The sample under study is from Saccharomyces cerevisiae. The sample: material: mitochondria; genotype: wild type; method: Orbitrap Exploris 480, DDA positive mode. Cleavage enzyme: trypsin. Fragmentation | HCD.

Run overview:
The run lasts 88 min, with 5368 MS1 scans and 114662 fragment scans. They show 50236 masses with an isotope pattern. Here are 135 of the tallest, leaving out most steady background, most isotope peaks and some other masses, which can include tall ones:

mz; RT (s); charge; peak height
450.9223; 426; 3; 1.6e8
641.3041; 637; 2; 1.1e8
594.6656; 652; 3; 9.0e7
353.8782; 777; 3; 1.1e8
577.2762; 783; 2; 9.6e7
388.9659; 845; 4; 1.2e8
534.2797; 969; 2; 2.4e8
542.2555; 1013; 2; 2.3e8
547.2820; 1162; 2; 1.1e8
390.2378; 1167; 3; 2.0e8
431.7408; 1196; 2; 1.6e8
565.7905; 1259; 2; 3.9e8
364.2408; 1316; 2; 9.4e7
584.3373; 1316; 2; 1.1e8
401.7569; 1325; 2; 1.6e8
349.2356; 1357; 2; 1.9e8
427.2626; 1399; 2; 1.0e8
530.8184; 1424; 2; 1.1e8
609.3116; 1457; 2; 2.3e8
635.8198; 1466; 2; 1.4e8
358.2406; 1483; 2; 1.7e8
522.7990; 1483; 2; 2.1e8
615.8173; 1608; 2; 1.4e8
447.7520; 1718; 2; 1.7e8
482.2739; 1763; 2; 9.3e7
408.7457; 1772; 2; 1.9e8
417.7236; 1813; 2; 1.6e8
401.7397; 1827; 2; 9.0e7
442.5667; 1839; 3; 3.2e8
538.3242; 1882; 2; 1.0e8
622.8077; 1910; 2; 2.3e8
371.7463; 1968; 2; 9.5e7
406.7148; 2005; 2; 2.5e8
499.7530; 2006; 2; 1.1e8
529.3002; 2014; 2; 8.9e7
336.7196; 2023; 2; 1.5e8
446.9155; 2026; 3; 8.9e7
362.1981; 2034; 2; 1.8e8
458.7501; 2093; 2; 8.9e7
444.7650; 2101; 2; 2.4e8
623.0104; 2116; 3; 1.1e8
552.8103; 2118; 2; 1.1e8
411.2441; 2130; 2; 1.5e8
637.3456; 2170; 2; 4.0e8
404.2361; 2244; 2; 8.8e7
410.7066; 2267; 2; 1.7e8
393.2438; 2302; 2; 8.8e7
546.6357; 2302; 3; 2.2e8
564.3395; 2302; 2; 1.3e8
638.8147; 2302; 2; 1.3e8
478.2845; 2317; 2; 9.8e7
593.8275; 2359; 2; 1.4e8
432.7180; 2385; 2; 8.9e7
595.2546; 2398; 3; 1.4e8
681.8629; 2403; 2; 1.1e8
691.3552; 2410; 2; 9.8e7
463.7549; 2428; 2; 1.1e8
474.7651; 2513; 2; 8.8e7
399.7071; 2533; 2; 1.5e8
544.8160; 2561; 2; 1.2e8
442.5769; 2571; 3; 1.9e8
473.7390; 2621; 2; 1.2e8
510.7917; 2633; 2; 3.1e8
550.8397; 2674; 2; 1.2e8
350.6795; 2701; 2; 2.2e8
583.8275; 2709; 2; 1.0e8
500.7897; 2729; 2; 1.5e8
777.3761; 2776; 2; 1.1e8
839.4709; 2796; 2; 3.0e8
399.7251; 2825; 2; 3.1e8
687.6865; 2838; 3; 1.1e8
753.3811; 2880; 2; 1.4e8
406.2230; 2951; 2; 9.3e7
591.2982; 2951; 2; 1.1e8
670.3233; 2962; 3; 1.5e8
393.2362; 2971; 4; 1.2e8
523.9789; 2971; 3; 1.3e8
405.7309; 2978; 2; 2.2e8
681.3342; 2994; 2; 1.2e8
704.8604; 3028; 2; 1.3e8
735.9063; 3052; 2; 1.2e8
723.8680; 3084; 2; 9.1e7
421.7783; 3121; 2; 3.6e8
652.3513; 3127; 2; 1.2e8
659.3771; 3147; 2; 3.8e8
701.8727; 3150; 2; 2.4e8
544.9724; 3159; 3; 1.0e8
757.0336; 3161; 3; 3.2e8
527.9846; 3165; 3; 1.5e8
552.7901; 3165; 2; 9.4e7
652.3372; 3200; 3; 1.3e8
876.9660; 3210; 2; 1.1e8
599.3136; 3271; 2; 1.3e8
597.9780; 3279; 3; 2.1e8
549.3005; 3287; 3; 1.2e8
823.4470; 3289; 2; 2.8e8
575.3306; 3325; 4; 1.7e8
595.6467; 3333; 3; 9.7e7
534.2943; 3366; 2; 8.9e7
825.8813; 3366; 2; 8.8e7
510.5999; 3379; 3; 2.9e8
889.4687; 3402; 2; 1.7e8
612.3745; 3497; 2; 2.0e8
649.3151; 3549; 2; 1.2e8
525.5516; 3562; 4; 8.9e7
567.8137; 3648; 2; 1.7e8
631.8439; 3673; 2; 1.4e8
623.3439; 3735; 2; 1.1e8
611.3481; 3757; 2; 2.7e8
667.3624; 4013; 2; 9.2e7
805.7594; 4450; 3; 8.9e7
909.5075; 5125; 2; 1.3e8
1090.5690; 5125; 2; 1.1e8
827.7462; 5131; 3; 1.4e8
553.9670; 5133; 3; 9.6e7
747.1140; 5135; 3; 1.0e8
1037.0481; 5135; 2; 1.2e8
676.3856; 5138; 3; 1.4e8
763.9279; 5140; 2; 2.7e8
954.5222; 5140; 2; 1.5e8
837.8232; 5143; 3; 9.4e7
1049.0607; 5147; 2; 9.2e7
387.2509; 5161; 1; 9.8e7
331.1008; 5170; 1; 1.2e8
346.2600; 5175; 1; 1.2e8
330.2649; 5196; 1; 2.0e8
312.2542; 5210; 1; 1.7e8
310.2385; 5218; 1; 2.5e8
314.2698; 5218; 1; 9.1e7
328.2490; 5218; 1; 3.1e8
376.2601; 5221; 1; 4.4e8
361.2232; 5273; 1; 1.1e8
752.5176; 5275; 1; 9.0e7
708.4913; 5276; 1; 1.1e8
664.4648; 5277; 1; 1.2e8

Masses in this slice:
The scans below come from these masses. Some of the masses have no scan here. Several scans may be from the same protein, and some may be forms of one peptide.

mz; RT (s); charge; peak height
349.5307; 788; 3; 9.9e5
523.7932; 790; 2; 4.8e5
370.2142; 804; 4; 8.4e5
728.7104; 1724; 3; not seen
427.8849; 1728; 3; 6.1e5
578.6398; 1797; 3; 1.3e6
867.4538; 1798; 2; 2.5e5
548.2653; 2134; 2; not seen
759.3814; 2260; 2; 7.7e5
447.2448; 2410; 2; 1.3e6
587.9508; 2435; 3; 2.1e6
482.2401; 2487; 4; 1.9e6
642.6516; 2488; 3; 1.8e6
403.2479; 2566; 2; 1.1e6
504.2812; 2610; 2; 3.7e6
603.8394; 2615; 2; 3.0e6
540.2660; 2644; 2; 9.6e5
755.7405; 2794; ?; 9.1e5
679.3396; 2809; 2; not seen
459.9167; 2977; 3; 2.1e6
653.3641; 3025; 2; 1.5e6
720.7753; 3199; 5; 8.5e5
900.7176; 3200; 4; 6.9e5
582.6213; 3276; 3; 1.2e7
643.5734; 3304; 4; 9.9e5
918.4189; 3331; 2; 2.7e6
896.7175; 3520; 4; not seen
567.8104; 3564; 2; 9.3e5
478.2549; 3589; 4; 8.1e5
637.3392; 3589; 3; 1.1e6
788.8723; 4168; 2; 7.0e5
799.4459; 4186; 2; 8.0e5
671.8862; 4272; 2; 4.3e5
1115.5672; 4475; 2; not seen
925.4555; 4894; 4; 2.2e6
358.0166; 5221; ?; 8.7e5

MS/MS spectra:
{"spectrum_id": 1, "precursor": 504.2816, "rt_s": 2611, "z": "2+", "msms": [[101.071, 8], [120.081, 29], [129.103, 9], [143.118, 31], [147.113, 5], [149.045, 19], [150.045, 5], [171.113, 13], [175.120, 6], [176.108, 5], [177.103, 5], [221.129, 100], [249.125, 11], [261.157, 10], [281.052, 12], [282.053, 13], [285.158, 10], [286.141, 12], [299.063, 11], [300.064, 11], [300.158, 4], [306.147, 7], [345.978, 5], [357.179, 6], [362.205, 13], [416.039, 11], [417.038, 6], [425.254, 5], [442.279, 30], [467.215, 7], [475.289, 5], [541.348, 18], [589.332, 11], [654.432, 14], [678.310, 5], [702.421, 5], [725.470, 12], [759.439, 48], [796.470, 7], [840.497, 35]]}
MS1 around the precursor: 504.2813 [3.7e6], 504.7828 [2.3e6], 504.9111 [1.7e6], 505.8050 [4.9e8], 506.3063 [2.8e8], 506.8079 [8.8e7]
Putative IDs:
#1 TFGLNLTNK (99%)
Identified fragments:
147.113,y1
261.157,y2
362.205,y3
475.289,y4
589.332,y5
702.421,y6
759.439,y7
249.125,b2
306.147,b3
129.103,y1-H2O
221.129,a2
143.118,int. GL-CO
171.113,int. GL
285.158,int. GLN
120.081,F immonium

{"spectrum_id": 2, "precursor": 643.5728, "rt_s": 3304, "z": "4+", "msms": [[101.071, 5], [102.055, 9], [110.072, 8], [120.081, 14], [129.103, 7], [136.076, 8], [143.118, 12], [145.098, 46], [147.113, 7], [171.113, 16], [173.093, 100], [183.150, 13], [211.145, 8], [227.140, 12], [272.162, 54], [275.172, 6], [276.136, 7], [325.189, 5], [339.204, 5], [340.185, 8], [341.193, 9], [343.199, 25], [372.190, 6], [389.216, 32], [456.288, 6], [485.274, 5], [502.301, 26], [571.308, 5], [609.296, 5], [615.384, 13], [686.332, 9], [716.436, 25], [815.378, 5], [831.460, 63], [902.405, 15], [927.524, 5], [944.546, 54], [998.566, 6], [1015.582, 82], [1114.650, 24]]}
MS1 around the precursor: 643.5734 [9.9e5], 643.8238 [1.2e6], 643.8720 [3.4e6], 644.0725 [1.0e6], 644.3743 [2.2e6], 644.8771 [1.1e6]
Putative IDs:
#1 FQIHN(+0.98)GKEYVPIEISEDMVGHK (75%)
Identified fragments:
147.113,y1
341.193,y3
571.308,y5
686.332,y6
815.378,y7
902.405,y8
276.136,b2
389.216,b3
609.296,b10++
129.103,y1-H2O
372.190,b3-NH3
101.071,Q immonium
102.055,E immonium
110.072,H immonium
120.081,F immonium
136.076,Y immonium

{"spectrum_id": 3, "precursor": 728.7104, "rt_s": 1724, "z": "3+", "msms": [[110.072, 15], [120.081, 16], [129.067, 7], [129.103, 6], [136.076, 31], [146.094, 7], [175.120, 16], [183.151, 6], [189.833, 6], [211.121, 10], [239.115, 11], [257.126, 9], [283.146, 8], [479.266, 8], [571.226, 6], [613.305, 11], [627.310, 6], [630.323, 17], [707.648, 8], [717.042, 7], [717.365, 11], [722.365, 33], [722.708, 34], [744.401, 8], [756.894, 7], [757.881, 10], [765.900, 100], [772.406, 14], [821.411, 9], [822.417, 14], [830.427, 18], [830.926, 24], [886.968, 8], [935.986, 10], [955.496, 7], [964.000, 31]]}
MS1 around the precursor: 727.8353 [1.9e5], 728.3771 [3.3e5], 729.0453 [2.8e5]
Putative IDs:
#1 QQGPLEPTVGNSTAITEERR isolated at M+1 (90%)
Identified fragments:
175.120,y1
717.365,y13++
765.900,y14++
830.427,y15++
886.968,y16++
964.000,y18++
257.126,b2
479.266,y8-H2O++
756.894,y14-H2O++
821.411,y15-H2O++
955.496,y18-NH3++
239.115,b2-H2O
722.365,parent-H2O+++
722.708,parent-NH3+++
830.926,y15++ 13C

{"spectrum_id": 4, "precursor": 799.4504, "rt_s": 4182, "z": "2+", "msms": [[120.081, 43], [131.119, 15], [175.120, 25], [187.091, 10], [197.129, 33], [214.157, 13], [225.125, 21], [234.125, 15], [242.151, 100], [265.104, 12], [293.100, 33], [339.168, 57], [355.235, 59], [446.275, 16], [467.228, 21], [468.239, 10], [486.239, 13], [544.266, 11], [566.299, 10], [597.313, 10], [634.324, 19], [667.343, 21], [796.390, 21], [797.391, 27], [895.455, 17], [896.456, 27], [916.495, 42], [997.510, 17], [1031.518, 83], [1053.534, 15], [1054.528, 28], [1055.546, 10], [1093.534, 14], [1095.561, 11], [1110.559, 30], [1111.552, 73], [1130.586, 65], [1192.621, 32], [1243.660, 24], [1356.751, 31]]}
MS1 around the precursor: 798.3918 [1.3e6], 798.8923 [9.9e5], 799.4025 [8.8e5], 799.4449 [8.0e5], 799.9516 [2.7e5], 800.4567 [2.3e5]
Putative IDs:
#1 LQLLVN(+0.98)GNAIDALSR (99%)
Identified fragments:
175.120,y1
446.275,y4
916.495,y9
1031.518,y10
1130.586,y11
1243.660,y12
1356.751,y13
242.151,b2
355.235,b3
225.125,b2-NH3
214.157,a2

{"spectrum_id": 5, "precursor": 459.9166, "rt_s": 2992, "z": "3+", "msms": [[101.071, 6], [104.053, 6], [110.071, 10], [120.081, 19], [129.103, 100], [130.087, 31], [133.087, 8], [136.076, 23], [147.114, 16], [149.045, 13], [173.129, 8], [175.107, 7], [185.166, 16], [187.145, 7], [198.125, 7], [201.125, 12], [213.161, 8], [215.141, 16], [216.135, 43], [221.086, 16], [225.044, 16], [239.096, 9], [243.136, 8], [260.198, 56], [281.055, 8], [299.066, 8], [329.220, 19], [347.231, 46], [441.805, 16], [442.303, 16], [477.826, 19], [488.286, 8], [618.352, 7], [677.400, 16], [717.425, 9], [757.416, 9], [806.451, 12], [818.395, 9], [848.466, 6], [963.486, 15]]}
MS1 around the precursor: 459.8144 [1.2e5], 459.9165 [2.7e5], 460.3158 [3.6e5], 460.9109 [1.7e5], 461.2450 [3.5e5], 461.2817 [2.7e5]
Putative IDs:
#1 TTLVDMVDLKDK (90%)
Identified fragments:
147.114,y1
618.352,y5
717.425,y6
848.466,y7
963.486,y8
129.103,y1-H2O
130.087,y1-NH3
175.107,a2
104.053,M immonium

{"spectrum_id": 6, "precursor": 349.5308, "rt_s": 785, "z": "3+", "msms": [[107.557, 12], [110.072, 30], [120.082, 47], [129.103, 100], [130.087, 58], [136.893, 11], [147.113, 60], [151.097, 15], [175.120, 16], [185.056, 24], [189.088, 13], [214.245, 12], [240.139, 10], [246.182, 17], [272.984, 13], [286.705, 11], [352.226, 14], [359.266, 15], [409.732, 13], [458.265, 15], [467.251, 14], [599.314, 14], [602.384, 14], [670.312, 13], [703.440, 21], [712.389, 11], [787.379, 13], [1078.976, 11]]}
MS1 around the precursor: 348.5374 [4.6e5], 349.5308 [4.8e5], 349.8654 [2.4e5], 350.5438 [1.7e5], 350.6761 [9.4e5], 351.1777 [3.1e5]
Putative IDs:
#1 LDDTDKLVK (99%)
Identified fragments:
147.113,y1
246.182,y2
359.266,y3
602.384,y5
703.440,y6
352.226,y6++
409.732,y7++
467.251,y8++
129.103,y1-H2O
130.087,y1-NH3
670.312,b6-H2O
458.265,int. TDKL

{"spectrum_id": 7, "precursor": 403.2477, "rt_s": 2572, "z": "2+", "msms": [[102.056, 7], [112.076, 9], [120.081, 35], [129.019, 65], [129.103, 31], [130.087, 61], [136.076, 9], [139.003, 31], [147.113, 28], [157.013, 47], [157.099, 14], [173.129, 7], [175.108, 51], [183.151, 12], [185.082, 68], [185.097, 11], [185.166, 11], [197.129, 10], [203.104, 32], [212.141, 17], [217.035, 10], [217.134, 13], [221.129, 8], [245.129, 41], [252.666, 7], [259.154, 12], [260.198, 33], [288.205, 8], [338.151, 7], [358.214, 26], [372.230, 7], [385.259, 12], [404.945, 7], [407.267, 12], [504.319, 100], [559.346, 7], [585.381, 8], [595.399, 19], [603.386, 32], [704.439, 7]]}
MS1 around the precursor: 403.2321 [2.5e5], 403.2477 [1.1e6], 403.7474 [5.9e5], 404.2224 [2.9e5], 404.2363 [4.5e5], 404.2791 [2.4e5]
Putative IDs:
#1 TTVPFLK (99%)
Identified fragments:
147.113,y1
260.198,y2
407.267,y3
504.319,y4
252.666,y4++
603.386,y5
704.439,y6
203.104,b2
129.103,y1-H2O
130.087,y1-NH3
175.108,a2
197.129,int. VP
217.134,int. PF-CO
245.129,int. PF
358.214,int. PFL
120.081,F immonium

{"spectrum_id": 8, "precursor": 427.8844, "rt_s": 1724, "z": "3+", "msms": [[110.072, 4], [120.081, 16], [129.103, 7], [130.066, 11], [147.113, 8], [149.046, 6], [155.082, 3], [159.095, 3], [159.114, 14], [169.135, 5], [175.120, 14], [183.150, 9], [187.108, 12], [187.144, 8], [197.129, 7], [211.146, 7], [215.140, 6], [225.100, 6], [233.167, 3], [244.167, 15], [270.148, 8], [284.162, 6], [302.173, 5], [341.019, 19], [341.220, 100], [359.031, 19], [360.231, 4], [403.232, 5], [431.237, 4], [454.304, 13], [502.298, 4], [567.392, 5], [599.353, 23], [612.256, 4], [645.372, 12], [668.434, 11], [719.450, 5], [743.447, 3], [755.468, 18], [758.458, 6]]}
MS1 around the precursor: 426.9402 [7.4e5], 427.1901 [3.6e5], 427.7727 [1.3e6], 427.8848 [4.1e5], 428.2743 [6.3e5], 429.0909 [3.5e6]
Putative IDs:
#1 SHSNWAPVIDR (90%)
Identified fragments:
175.120,y1
403.232,y3
502.298,y4
599.353,y5
225.100,b2
612.256,b5
110.072,H immonium

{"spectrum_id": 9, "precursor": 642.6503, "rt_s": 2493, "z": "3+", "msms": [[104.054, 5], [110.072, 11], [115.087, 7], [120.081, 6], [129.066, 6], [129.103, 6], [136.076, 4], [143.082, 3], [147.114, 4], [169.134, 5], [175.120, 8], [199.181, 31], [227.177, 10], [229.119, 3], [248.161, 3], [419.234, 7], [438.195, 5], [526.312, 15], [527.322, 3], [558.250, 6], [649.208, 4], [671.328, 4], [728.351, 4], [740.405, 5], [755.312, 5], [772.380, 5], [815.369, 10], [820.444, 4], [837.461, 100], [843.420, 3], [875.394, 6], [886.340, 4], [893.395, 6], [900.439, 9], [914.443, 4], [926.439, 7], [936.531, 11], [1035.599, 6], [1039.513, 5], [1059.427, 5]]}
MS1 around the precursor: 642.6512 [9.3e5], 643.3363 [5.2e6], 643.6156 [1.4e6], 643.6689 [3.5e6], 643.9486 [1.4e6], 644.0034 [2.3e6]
Putative IDs:
#1 SIHFLENNAGATLMHDR (90%)
Identified fragments:
175.120,y1
558.250,y4
671.328,y5
772.380,y6
843.420,y7
900.439,y8
104.054,M immonium
110.072,H immonium
120.081,F immonium
Probably co-isolated: LLDTDTSM(+15.99)VVPVDTHIR (3+, m/z 643.33): b2 227.177, y4 526.312, y6 740.405, y7 837.461, b8 893.395, y8 936.531, y9 1035.599

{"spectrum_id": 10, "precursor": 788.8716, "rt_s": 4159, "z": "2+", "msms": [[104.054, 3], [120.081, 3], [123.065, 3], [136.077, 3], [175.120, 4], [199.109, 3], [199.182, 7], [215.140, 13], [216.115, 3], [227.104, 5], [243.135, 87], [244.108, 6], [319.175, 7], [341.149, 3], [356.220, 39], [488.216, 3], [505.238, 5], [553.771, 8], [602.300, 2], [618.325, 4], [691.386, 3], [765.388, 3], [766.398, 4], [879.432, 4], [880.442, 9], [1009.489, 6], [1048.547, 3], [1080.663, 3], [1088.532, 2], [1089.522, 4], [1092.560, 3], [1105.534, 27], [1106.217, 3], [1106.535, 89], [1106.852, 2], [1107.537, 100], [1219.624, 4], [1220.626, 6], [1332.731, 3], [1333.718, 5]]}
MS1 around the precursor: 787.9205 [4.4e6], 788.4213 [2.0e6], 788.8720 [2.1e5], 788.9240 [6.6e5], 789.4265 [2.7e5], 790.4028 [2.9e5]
Putative IDs:
#1 GWMYNAYGVVASMK (60%)
Identified fragments:
691.386,y7
244.108,b2
216.115,a2
104.054,M immonium
136.077,Y immonium
Probably co-isolated: LELIPENFIGEGSR (2+, m/z 787.42): y1 175.120, b2 243.135, y3 319.175, b3 356.220, y5 505.238, y6 618.325, y7 765.388, y8 879.432, y10 1105.534

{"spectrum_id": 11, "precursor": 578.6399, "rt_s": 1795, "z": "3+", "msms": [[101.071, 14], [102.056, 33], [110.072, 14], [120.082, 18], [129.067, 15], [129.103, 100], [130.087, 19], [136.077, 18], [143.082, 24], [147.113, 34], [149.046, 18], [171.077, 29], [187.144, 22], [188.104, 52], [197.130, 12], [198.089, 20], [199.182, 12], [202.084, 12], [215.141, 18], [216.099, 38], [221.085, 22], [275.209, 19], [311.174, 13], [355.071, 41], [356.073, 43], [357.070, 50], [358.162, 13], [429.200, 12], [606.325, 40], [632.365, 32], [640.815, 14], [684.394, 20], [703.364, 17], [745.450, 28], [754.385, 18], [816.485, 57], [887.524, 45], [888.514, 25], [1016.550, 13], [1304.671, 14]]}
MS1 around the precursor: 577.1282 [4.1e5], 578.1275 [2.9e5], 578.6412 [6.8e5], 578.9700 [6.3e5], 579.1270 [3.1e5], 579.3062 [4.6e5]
Putative IDs:
#1 NTLTSSNEAALEDIKK (99%)
Identified fragments:
147.113,y1
275.209,y2
632.365,y5
745.450,y6
816.485,y7
887.524,y8
1304.671,y12
703.364,y13++
216.099,b2
129.103,y1-H2O
130.087,y1-NH3
198.089,b2-H2O
311.174,b3-H2O
188.104,a2
358.162,int. LED
429.200,int. ALED
102.056,E immonium

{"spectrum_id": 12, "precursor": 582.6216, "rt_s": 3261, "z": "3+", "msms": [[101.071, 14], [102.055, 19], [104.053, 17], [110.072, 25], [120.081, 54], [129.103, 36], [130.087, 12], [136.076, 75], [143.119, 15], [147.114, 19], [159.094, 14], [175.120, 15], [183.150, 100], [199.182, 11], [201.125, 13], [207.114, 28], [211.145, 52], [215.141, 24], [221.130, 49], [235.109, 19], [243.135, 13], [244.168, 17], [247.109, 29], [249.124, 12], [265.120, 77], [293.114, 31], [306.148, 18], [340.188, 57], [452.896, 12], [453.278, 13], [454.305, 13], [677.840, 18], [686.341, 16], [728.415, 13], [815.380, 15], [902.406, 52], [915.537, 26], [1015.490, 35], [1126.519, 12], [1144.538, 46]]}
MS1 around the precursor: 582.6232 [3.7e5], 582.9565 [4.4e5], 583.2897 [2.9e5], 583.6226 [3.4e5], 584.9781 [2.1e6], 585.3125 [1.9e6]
Putative IDs:
#1 EYVPIEISEDMVGHK (99%)
Identified fragments:
147.114,y1
686.341,y6
815.380,y7
902.406,y8
1015.490,y9
1144.538,y10
677.840,y12++
293.114,b2
129.103,y1-H2O
130.087,y1-NH3
1126.519,y10-H2O
102.055,a1
265.120,a2
183.150,int. PI-CO
201.125,int. IS
211.145,int. PI
215.141,int. IE-CO
243.135,int. IE
340.188,int. PIE
104.053,M immonium
110.072,H immonium
136.076,Y immonium

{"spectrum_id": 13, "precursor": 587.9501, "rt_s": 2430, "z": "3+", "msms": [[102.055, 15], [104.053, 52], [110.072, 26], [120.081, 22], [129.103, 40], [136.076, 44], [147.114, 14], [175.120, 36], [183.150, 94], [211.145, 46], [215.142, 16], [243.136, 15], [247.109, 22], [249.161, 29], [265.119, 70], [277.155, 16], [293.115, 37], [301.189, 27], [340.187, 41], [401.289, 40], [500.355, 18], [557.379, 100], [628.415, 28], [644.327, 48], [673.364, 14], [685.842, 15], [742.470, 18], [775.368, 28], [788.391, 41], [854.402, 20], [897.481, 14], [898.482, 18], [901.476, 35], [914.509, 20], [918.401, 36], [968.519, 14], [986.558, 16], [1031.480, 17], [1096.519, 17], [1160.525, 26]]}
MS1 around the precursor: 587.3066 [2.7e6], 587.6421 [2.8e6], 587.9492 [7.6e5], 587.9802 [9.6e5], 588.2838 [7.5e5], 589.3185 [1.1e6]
Against scan 12, the neutral mass is about 15.99 Da heavier. Recurring here: that scan's b2 and y1. Moved by the same mass, divided by the ion's charge: that scan's y8 to 918.401, y9 to 1031.480, y10 to 1160.525, y12++ to 685.842.
Putative IDs:
#1 EYVPIEISEDM(+15.99)VGHK (90%)
Identified fragments:
147.114,y1
918.401,y8
1031.480,y9
1160.525,y10
685.842,y12++
293.115,b2
129.103,y1-H2O
854.402,y8-CH4SO
102.055,a1
265.119,a2
340.187,int. PIE
104.053,M immonium
110.072,H immonium
136.076,Y immonium
Probably co-isolated: KELDSAMAGDNAGVLLR (3+, m/z 587.30): y1 175.120, y3 401.289, y4 500.355, y5 557.379, y6 628.415, b6 644.327, b7 775.368, y9 914.509

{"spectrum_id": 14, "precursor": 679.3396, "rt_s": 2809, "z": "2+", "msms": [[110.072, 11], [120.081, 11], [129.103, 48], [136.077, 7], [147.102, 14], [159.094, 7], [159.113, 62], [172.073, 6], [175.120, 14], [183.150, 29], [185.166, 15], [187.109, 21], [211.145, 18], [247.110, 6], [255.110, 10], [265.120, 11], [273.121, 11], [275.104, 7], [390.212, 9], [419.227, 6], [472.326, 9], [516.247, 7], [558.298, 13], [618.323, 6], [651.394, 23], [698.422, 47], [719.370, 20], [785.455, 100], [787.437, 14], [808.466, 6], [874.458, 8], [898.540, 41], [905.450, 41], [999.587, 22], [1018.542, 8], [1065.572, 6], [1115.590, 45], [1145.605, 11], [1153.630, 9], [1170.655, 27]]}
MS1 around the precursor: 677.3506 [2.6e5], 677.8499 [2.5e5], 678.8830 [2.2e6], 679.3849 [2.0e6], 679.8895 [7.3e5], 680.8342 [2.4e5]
Putative IDs:
#1 EYGAEYLINASK (90%)
Identified fragments:
419.227,y4
808.466,y7
1065.572,y10
129.103,y1-H2O
275.104,b2-H2O
265.120,a2
136.077,Y immonium
Probably co-isolated: SVGNTISPEAIIR (2+, m/z 678.88): y1 175.120, b2 187.109, y4 472.326, y6 698.422, y7 785.455, y8 898.540, y9 999.587, y11 1170.655

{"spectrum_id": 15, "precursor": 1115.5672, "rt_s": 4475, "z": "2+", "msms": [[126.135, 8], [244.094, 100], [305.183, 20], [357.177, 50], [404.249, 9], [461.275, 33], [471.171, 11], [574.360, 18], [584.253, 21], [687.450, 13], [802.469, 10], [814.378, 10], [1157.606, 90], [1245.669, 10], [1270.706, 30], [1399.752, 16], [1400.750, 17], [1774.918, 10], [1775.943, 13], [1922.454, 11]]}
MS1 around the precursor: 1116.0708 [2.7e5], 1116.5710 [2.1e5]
Putative IDs:
#1 DQIVNNFELPEEDIIGVSAK (99%)
Identified fragments:
305.183,y3
404.249,y4
461.275,y5
574.360,y6
687.450,y7
802.469,y8
1157.606,y11
1270.706,y12
1399.752,y13
1774.918,y16
244.094,b2
357.177,b3
814.378,b7-NH3
471.171,int. PEED
1400.750,y13 13C

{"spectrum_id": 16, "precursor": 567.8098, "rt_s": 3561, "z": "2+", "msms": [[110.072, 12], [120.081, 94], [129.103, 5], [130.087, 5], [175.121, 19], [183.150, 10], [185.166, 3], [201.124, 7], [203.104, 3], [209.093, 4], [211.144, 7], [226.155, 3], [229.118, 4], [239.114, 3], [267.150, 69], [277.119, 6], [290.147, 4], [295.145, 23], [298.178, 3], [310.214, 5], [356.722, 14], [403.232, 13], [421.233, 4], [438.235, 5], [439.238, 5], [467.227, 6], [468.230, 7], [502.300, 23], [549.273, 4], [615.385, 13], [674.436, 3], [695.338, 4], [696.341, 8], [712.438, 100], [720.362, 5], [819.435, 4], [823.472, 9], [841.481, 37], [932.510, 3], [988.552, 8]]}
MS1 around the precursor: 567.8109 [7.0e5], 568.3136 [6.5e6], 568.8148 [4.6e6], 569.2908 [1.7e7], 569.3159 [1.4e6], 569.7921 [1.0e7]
Putative IDs:
#1 TTLVDMVDLK (90%)
Identified fragments:
720.362,y6
819.435,y7
932.510,y8
203.104,b2
129.103,y1-H2O
130.087,y1-NH3
298.178,b3-H2O
Probably co-isolated: FFEPIVIDR (2+, m/z 568.31): y1 175.121, y2 290.147, b2 295.145, y3 403.232, y4 502.300, y5 615.385, y6 712.438, y7 841.481, y8 988.552

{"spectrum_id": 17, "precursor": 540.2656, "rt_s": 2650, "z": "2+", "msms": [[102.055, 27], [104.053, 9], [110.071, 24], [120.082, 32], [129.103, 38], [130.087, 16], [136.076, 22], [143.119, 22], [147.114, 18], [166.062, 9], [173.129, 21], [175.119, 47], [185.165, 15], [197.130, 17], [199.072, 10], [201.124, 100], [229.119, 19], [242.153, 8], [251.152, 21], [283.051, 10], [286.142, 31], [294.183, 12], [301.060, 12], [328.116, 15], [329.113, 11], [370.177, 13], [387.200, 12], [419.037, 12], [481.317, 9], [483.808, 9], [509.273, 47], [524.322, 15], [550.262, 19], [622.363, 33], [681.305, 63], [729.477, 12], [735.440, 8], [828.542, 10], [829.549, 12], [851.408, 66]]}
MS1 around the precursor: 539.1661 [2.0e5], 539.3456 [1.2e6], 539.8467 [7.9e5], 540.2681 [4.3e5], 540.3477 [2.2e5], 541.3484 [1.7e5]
Putative IDs:
#1 DIGIMYPDR (99%)
Identified fragments:
175.119,y1
387.200,y3
550.262,y4
681.305,y5
851.408,y7
229.119,b2
286.142,b3
370.177,y3-NH3
201.124,a2
104.053,M immonium
136.076,Y immonium

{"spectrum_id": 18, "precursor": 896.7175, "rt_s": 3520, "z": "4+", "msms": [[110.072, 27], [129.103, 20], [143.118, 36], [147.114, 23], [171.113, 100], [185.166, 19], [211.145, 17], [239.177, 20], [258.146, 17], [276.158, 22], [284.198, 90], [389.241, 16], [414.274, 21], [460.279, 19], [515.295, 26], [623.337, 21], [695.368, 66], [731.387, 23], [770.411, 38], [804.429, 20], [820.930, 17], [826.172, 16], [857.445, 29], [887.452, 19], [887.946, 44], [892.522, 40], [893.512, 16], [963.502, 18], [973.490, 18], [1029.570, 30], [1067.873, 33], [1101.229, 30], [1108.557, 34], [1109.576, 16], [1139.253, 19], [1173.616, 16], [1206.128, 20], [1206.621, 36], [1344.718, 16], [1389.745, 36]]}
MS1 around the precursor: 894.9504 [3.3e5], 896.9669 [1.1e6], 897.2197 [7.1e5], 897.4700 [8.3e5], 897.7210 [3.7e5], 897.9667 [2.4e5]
Putative IDs:
#1 VALVGDAAHTTHPLAGQGLNMGQTDVHGLVYALEK (90%)
Identified fragments:
147.114,y1
276.158,y2
389.241,y3
460.279,y4
623.337,y5
892.522,y8
1029.570,y9
515.295,y9++
1344.718,y12
887.946,y16++
1206.128,y23++
804.429,y23+++
1067.873,y31+++
171.113,b2
284.198,b3
1173.616,b12
129.103,y1-H2O
258.146,y2-H2O
143.118,a2
211.145,int. PL
110.072,H immonium
1206.621,y23++ 13C

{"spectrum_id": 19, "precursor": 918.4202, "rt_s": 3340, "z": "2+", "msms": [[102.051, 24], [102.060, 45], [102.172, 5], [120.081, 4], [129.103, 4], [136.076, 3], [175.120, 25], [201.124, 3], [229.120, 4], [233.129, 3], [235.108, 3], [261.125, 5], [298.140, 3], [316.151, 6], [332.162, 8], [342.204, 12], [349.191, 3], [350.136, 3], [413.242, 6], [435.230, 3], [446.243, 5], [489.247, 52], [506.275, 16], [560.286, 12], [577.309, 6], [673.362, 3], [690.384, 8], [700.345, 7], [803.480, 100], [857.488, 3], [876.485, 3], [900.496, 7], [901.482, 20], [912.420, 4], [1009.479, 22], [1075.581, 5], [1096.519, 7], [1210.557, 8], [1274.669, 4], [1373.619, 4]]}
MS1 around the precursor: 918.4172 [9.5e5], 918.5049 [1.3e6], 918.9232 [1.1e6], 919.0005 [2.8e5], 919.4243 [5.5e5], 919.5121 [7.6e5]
Putative IDs:
#1 LSDFYNSPPDYFTNR (99%)
Identified fragments:
175.120,y1
700.345,y5
912.420,y7
1009.479,y8
1096.519,y9
1210.557,y10
1373.619,y11
201.124,b2
316.151,b3
298.140,b3-H2O
350.136,int. SDF
120.081,F immonium
136.076,Y immonium

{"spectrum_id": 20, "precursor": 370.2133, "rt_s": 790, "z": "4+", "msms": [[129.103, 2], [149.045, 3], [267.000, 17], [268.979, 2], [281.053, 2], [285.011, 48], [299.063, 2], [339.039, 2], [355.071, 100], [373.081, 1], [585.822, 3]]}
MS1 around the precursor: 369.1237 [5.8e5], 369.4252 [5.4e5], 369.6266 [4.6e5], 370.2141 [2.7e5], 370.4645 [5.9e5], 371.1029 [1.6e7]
Putative IDs:
#1 IPPPTGRPDKPFR (60%)
Identified fragments:
585.822,y10++

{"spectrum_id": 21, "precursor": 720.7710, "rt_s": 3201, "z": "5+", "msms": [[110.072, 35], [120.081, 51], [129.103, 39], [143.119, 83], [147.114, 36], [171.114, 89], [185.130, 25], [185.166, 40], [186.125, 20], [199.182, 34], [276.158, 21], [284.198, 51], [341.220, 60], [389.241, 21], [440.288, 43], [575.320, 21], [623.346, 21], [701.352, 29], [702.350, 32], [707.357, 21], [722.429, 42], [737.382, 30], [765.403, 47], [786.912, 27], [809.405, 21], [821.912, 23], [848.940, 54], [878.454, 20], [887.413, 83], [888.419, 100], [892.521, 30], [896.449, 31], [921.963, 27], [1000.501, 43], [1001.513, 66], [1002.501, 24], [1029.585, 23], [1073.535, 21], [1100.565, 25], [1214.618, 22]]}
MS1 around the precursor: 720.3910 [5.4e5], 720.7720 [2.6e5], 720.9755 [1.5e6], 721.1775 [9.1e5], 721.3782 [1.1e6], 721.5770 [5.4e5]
Compared with scan 18, this peptide measures about 15.98 Da heavier. The peaks in common include that scan's b2, b3, y1, y2, y3, y5, y8 and y9.
Putative IDs:
#1 VALVGDAAHTTHPLAGQGLNM(+15.99)GQTDVHGLVYALEK (90%)
Identified fragments:
147.114,y1
276.158,y2
389.241,y3
623.346,y5
892.521,y8
1029.585,y9
765.403,y14++
1073.535,y20++
171.114,b2
284.198,b3
440.288,b5
848.940,b18++
129.103,y1-H2O
143.119,a2
185.130,int. AL
341.220,int. ALVG
110.072,H immonium

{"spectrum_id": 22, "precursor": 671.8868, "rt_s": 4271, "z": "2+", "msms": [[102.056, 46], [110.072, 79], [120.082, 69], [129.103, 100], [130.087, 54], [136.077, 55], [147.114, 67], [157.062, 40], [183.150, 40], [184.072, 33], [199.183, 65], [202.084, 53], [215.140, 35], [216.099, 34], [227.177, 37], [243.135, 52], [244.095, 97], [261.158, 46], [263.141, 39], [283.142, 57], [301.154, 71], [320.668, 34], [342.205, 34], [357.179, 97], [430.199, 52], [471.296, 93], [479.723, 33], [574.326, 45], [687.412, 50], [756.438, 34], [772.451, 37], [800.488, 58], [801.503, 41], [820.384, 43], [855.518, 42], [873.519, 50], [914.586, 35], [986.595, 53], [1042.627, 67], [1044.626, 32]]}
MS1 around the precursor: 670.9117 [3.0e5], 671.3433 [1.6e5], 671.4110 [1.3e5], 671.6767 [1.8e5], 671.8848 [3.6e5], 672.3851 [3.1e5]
Putative IDs:
#1 NSVEILLDVVNK (99%)
Identified fragments:
147.114,y1
261.158,y2
574.326,y5
687.412,y6
800.488,y7
1042.627,y9
202.084,b2
301.154,b3
430.199,b4
129.103,y1-H2O
130.087,y1-NH3
184.072,b2-H2O
283.142,b3-H2O
342.205,int. VEI
102.056,E immonium

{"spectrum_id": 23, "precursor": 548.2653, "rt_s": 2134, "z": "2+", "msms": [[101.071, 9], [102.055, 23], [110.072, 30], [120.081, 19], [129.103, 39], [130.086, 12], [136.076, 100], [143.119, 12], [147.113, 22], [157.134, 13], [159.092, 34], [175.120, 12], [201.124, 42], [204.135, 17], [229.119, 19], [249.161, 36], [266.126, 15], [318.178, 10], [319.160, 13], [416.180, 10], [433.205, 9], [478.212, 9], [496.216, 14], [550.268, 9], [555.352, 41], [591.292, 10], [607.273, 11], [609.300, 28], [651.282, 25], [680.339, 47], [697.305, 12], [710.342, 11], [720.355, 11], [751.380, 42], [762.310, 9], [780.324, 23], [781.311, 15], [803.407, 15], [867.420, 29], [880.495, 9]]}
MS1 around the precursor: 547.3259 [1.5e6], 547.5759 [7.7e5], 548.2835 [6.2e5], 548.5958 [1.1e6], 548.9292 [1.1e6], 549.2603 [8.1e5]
Against scan 17, this peptide measures about 16.00 Da heavier. Recurring here: scan 17's b2, y1 and y4. Shifted by that mass: that scan's y5 to 697.305, y7 to 867.420.
Putative IDs:
#1 DIGIM(+15.99)YPDR (95%)
Identified fragments:
175.120,y1
550.268,y4
697.305,y5
867.420,y7
229.119,b2
201.124,a2
136.076,Y immonium

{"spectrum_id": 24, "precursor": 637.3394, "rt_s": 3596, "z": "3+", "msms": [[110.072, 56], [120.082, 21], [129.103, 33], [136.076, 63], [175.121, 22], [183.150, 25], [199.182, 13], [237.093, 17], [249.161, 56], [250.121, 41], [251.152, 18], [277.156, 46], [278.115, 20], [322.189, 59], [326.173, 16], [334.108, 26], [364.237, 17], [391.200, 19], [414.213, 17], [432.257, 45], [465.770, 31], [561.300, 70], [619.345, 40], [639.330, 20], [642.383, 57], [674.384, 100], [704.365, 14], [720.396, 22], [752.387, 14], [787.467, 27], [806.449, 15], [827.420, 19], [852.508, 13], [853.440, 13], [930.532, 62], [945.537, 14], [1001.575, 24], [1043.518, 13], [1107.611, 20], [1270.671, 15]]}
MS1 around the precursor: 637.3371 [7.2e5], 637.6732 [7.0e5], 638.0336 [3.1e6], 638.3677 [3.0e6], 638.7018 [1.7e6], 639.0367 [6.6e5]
Putative IDs:
#1 NYLLHLIDTPGHVDFR (90%)
Identified fragments:
175.121,y1
322.189,y2
827.420,y7
414.213,y7++
278.115,b2
391.200,b3
250.121,a2
364.237,int. LLH
110.072,H immonium
120.082,F immonium
136.076,Y immonium

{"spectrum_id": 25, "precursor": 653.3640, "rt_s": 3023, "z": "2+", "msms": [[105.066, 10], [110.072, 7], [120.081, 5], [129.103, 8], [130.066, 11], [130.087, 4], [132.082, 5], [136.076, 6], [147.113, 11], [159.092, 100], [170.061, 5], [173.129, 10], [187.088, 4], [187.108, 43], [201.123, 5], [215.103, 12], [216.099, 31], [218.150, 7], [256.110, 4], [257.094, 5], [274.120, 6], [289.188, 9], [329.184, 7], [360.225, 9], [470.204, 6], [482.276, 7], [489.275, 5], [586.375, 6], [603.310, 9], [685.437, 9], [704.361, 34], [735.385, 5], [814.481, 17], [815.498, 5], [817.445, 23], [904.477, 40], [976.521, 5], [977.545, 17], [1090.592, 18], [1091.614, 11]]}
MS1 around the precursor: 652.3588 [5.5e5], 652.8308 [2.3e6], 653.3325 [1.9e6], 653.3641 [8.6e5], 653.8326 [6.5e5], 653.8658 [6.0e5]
Putative IDs:
#1 SQLYEVVIQAR (99%)
Identified fragments:
586.375,y5
685.437,y6
814.481,y7
977.545,y8
489.275,y8++
216.099,b2
329.184,b3
136.076,Y immonium

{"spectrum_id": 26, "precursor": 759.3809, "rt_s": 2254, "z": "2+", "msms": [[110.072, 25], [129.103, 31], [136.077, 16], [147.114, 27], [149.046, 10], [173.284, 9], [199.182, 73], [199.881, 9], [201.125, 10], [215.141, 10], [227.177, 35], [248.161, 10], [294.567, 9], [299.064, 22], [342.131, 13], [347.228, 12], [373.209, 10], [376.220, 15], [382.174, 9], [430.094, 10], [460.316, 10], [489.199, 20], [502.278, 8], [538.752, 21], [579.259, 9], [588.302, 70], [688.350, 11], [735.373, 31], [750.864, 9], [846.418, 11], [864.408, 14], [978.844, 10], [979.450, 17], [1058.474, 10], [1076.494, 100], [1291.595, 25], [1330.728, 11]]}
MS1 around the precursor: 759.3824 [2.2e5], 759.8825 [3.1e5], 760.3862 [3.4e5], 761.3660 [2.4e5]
Putative IDs:
#1 LITNPDEFPDGATK (99%)
Identified fragments:
147.114,y1
248.161,y2
376.220,y4
588.302,y6
735.373,y7
864.408,y8
979.450,y9
1076.494,y10
538.752,y10++
1291.595,y12
227.177,b2
129.103,y1-H2O
1058.474,y10-H2O
199.182,a2
750.864,parent-NH3++
215.141,int. IT
342.131,int. PDE
489.199,int. PDEF

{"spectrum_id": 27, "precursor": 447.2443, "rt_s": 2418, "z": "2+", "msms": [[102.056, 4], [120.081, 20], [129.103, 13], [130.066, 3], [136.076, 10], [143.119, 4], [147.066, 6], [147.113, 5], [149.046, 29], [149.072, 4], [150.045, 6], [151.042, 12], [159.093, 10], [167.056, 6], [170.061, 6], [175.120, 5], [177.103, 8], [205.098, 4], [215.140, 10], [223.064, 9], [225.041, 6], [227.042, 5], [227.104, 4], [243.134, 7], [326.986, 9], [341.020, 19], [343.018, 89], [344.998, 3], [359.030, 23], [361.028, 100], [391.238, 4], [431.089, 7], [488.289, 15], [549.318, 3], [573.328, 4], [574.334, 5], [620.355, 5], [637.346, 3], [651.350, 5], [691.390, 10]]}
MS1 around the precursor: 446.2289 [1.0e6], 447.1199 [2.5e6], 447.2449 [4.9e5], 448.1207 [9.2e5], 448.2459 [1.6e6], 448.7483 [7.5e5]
Putative IDs:
#1 LEYPPFK (98%)
Identified fragments:
147.113,y1
391.238,y3
488.289,y4
651.350,y5
243.134,b2
129.103,y1-H2O
215.140,a2
102.056,E immonium
120.081,F immonium
136.076,Y immonium

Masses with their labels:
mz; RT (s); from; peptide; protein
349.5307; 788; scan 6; LDDTDKLVK; CCM1
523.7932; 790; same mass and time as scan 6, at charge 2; LDDTDKLVK; CCM1
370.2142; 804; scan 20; IPPPTGRPDKPFR (uncertain); GUF1, if the peptide is right
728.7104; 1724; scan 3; QQGPLEPTVGNSTAITEERR isolated at M+1; FUN14
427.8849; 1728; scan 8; SHSNWAPVIDR; CCM1
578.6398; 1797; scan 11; NTLTSSNEAALEDIKK; CCM1
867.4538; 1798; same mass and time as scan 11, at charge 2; NTLTSSNEAALEDIKK; CCM1
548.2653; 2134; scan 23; DIGIM(+15.99)YPDR; GUF1
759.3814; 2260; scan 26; LITNPDEFPDGATK; GUF1
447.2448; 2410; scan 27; LEYPPFK; COQ6
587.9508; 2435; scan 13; EYVPIEISEDM(+15.99)VGHK; RSM19
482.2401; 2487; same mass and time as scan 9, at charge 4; SIHFLENNAGATLMHDR; COQ6
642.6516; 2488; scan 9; SIHFLENNAGATLMHDR; COQ6
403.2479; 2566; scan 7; TTVPFLK; CCM1
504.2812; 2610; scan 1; TFGLNLTNK; COQ6
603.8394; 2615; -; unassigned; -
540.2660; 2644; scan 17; DIGIMYPDR; GUF1
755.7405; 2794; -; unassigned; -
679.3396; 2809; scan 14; EYGAEYLINASK; ZTA1
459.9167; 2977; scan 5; TTLVDMVDLKDK; COQ6
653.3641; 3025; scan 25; SQLYEVVIQAR; GUF1
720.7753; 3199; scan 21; VALVGDAAHTTHPLAGQGLNM(+15.99)GQTDVHGLVYALEK; COQ6
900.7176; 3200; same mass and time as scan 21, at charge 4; VALVGDAAHTTHPLAGQGLNM(+15.99)GQTDVHGLVYALEK; COQ6
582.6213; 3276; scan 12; EYVPIEISEDMVGHK; RSM19
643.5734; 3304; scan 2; FQIHN(+0.98)GKEYVPIEISEDMVGHK (uncertain); RSM19, if the peptide is right
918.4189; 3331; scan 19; LSDFYNSPPDYFTNR; COQ6
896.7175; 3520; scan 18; VALVGDAAHTTHPLAGQGLNMGQTDVHGLVYALEK; COQ6
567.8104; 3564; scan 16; TTLVDMVDLK; COQ6
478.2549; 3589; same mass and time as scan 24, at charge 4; NYLLHLIDTPGHVDFR; GUF1
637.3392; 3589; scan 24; NYLLHLIDTPGHVDFR; GUF1
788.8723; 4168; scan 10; GWMYNAYGVVASMK (uncertain); COQ6, if the peptide is right
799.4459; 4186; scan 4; LQLLVN(+0.98)GNAIDALSR; GUF1
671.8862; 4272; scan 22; NSVEILLDVVNK; CCM1
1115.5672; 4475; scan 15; DQIVNNFELPEEDIIGVSAK; GUF1
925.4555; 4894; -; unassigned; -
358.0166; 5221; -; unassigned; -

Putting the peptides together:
- Scans 1, 5, 9, 16, 18, 19, 21 and 27: 7 peptides of Ubiquinone biosynthesis monooxygenase COQ6, mitochondrial (COQ6, P53318). These scans cover residues 57-83, 91-107, 231-237, 369-403 and 454-462 of its 479 residues. Scan 10 may belong here too.
- Scans 4, 15, 17, 23, 24, 25 and 26: 6 peptides of Translation factor GUF1, mitochondrial (GUF1, P46943). These scans cover residues 113-128, 188-207, 280-288, 428-441, 534-548 and 572-582 of its 645 residues. Scan 20 may belong here too.
- Scans 6, 7, 8, 11 and 22: 5 peptides of Mitochondrial 15S rRNA processing factor CCM1 (CCM1, P48237). These scans cover residues 158-168, 543-551, 587-602, 769-775 and 837-848 of its 864 residues.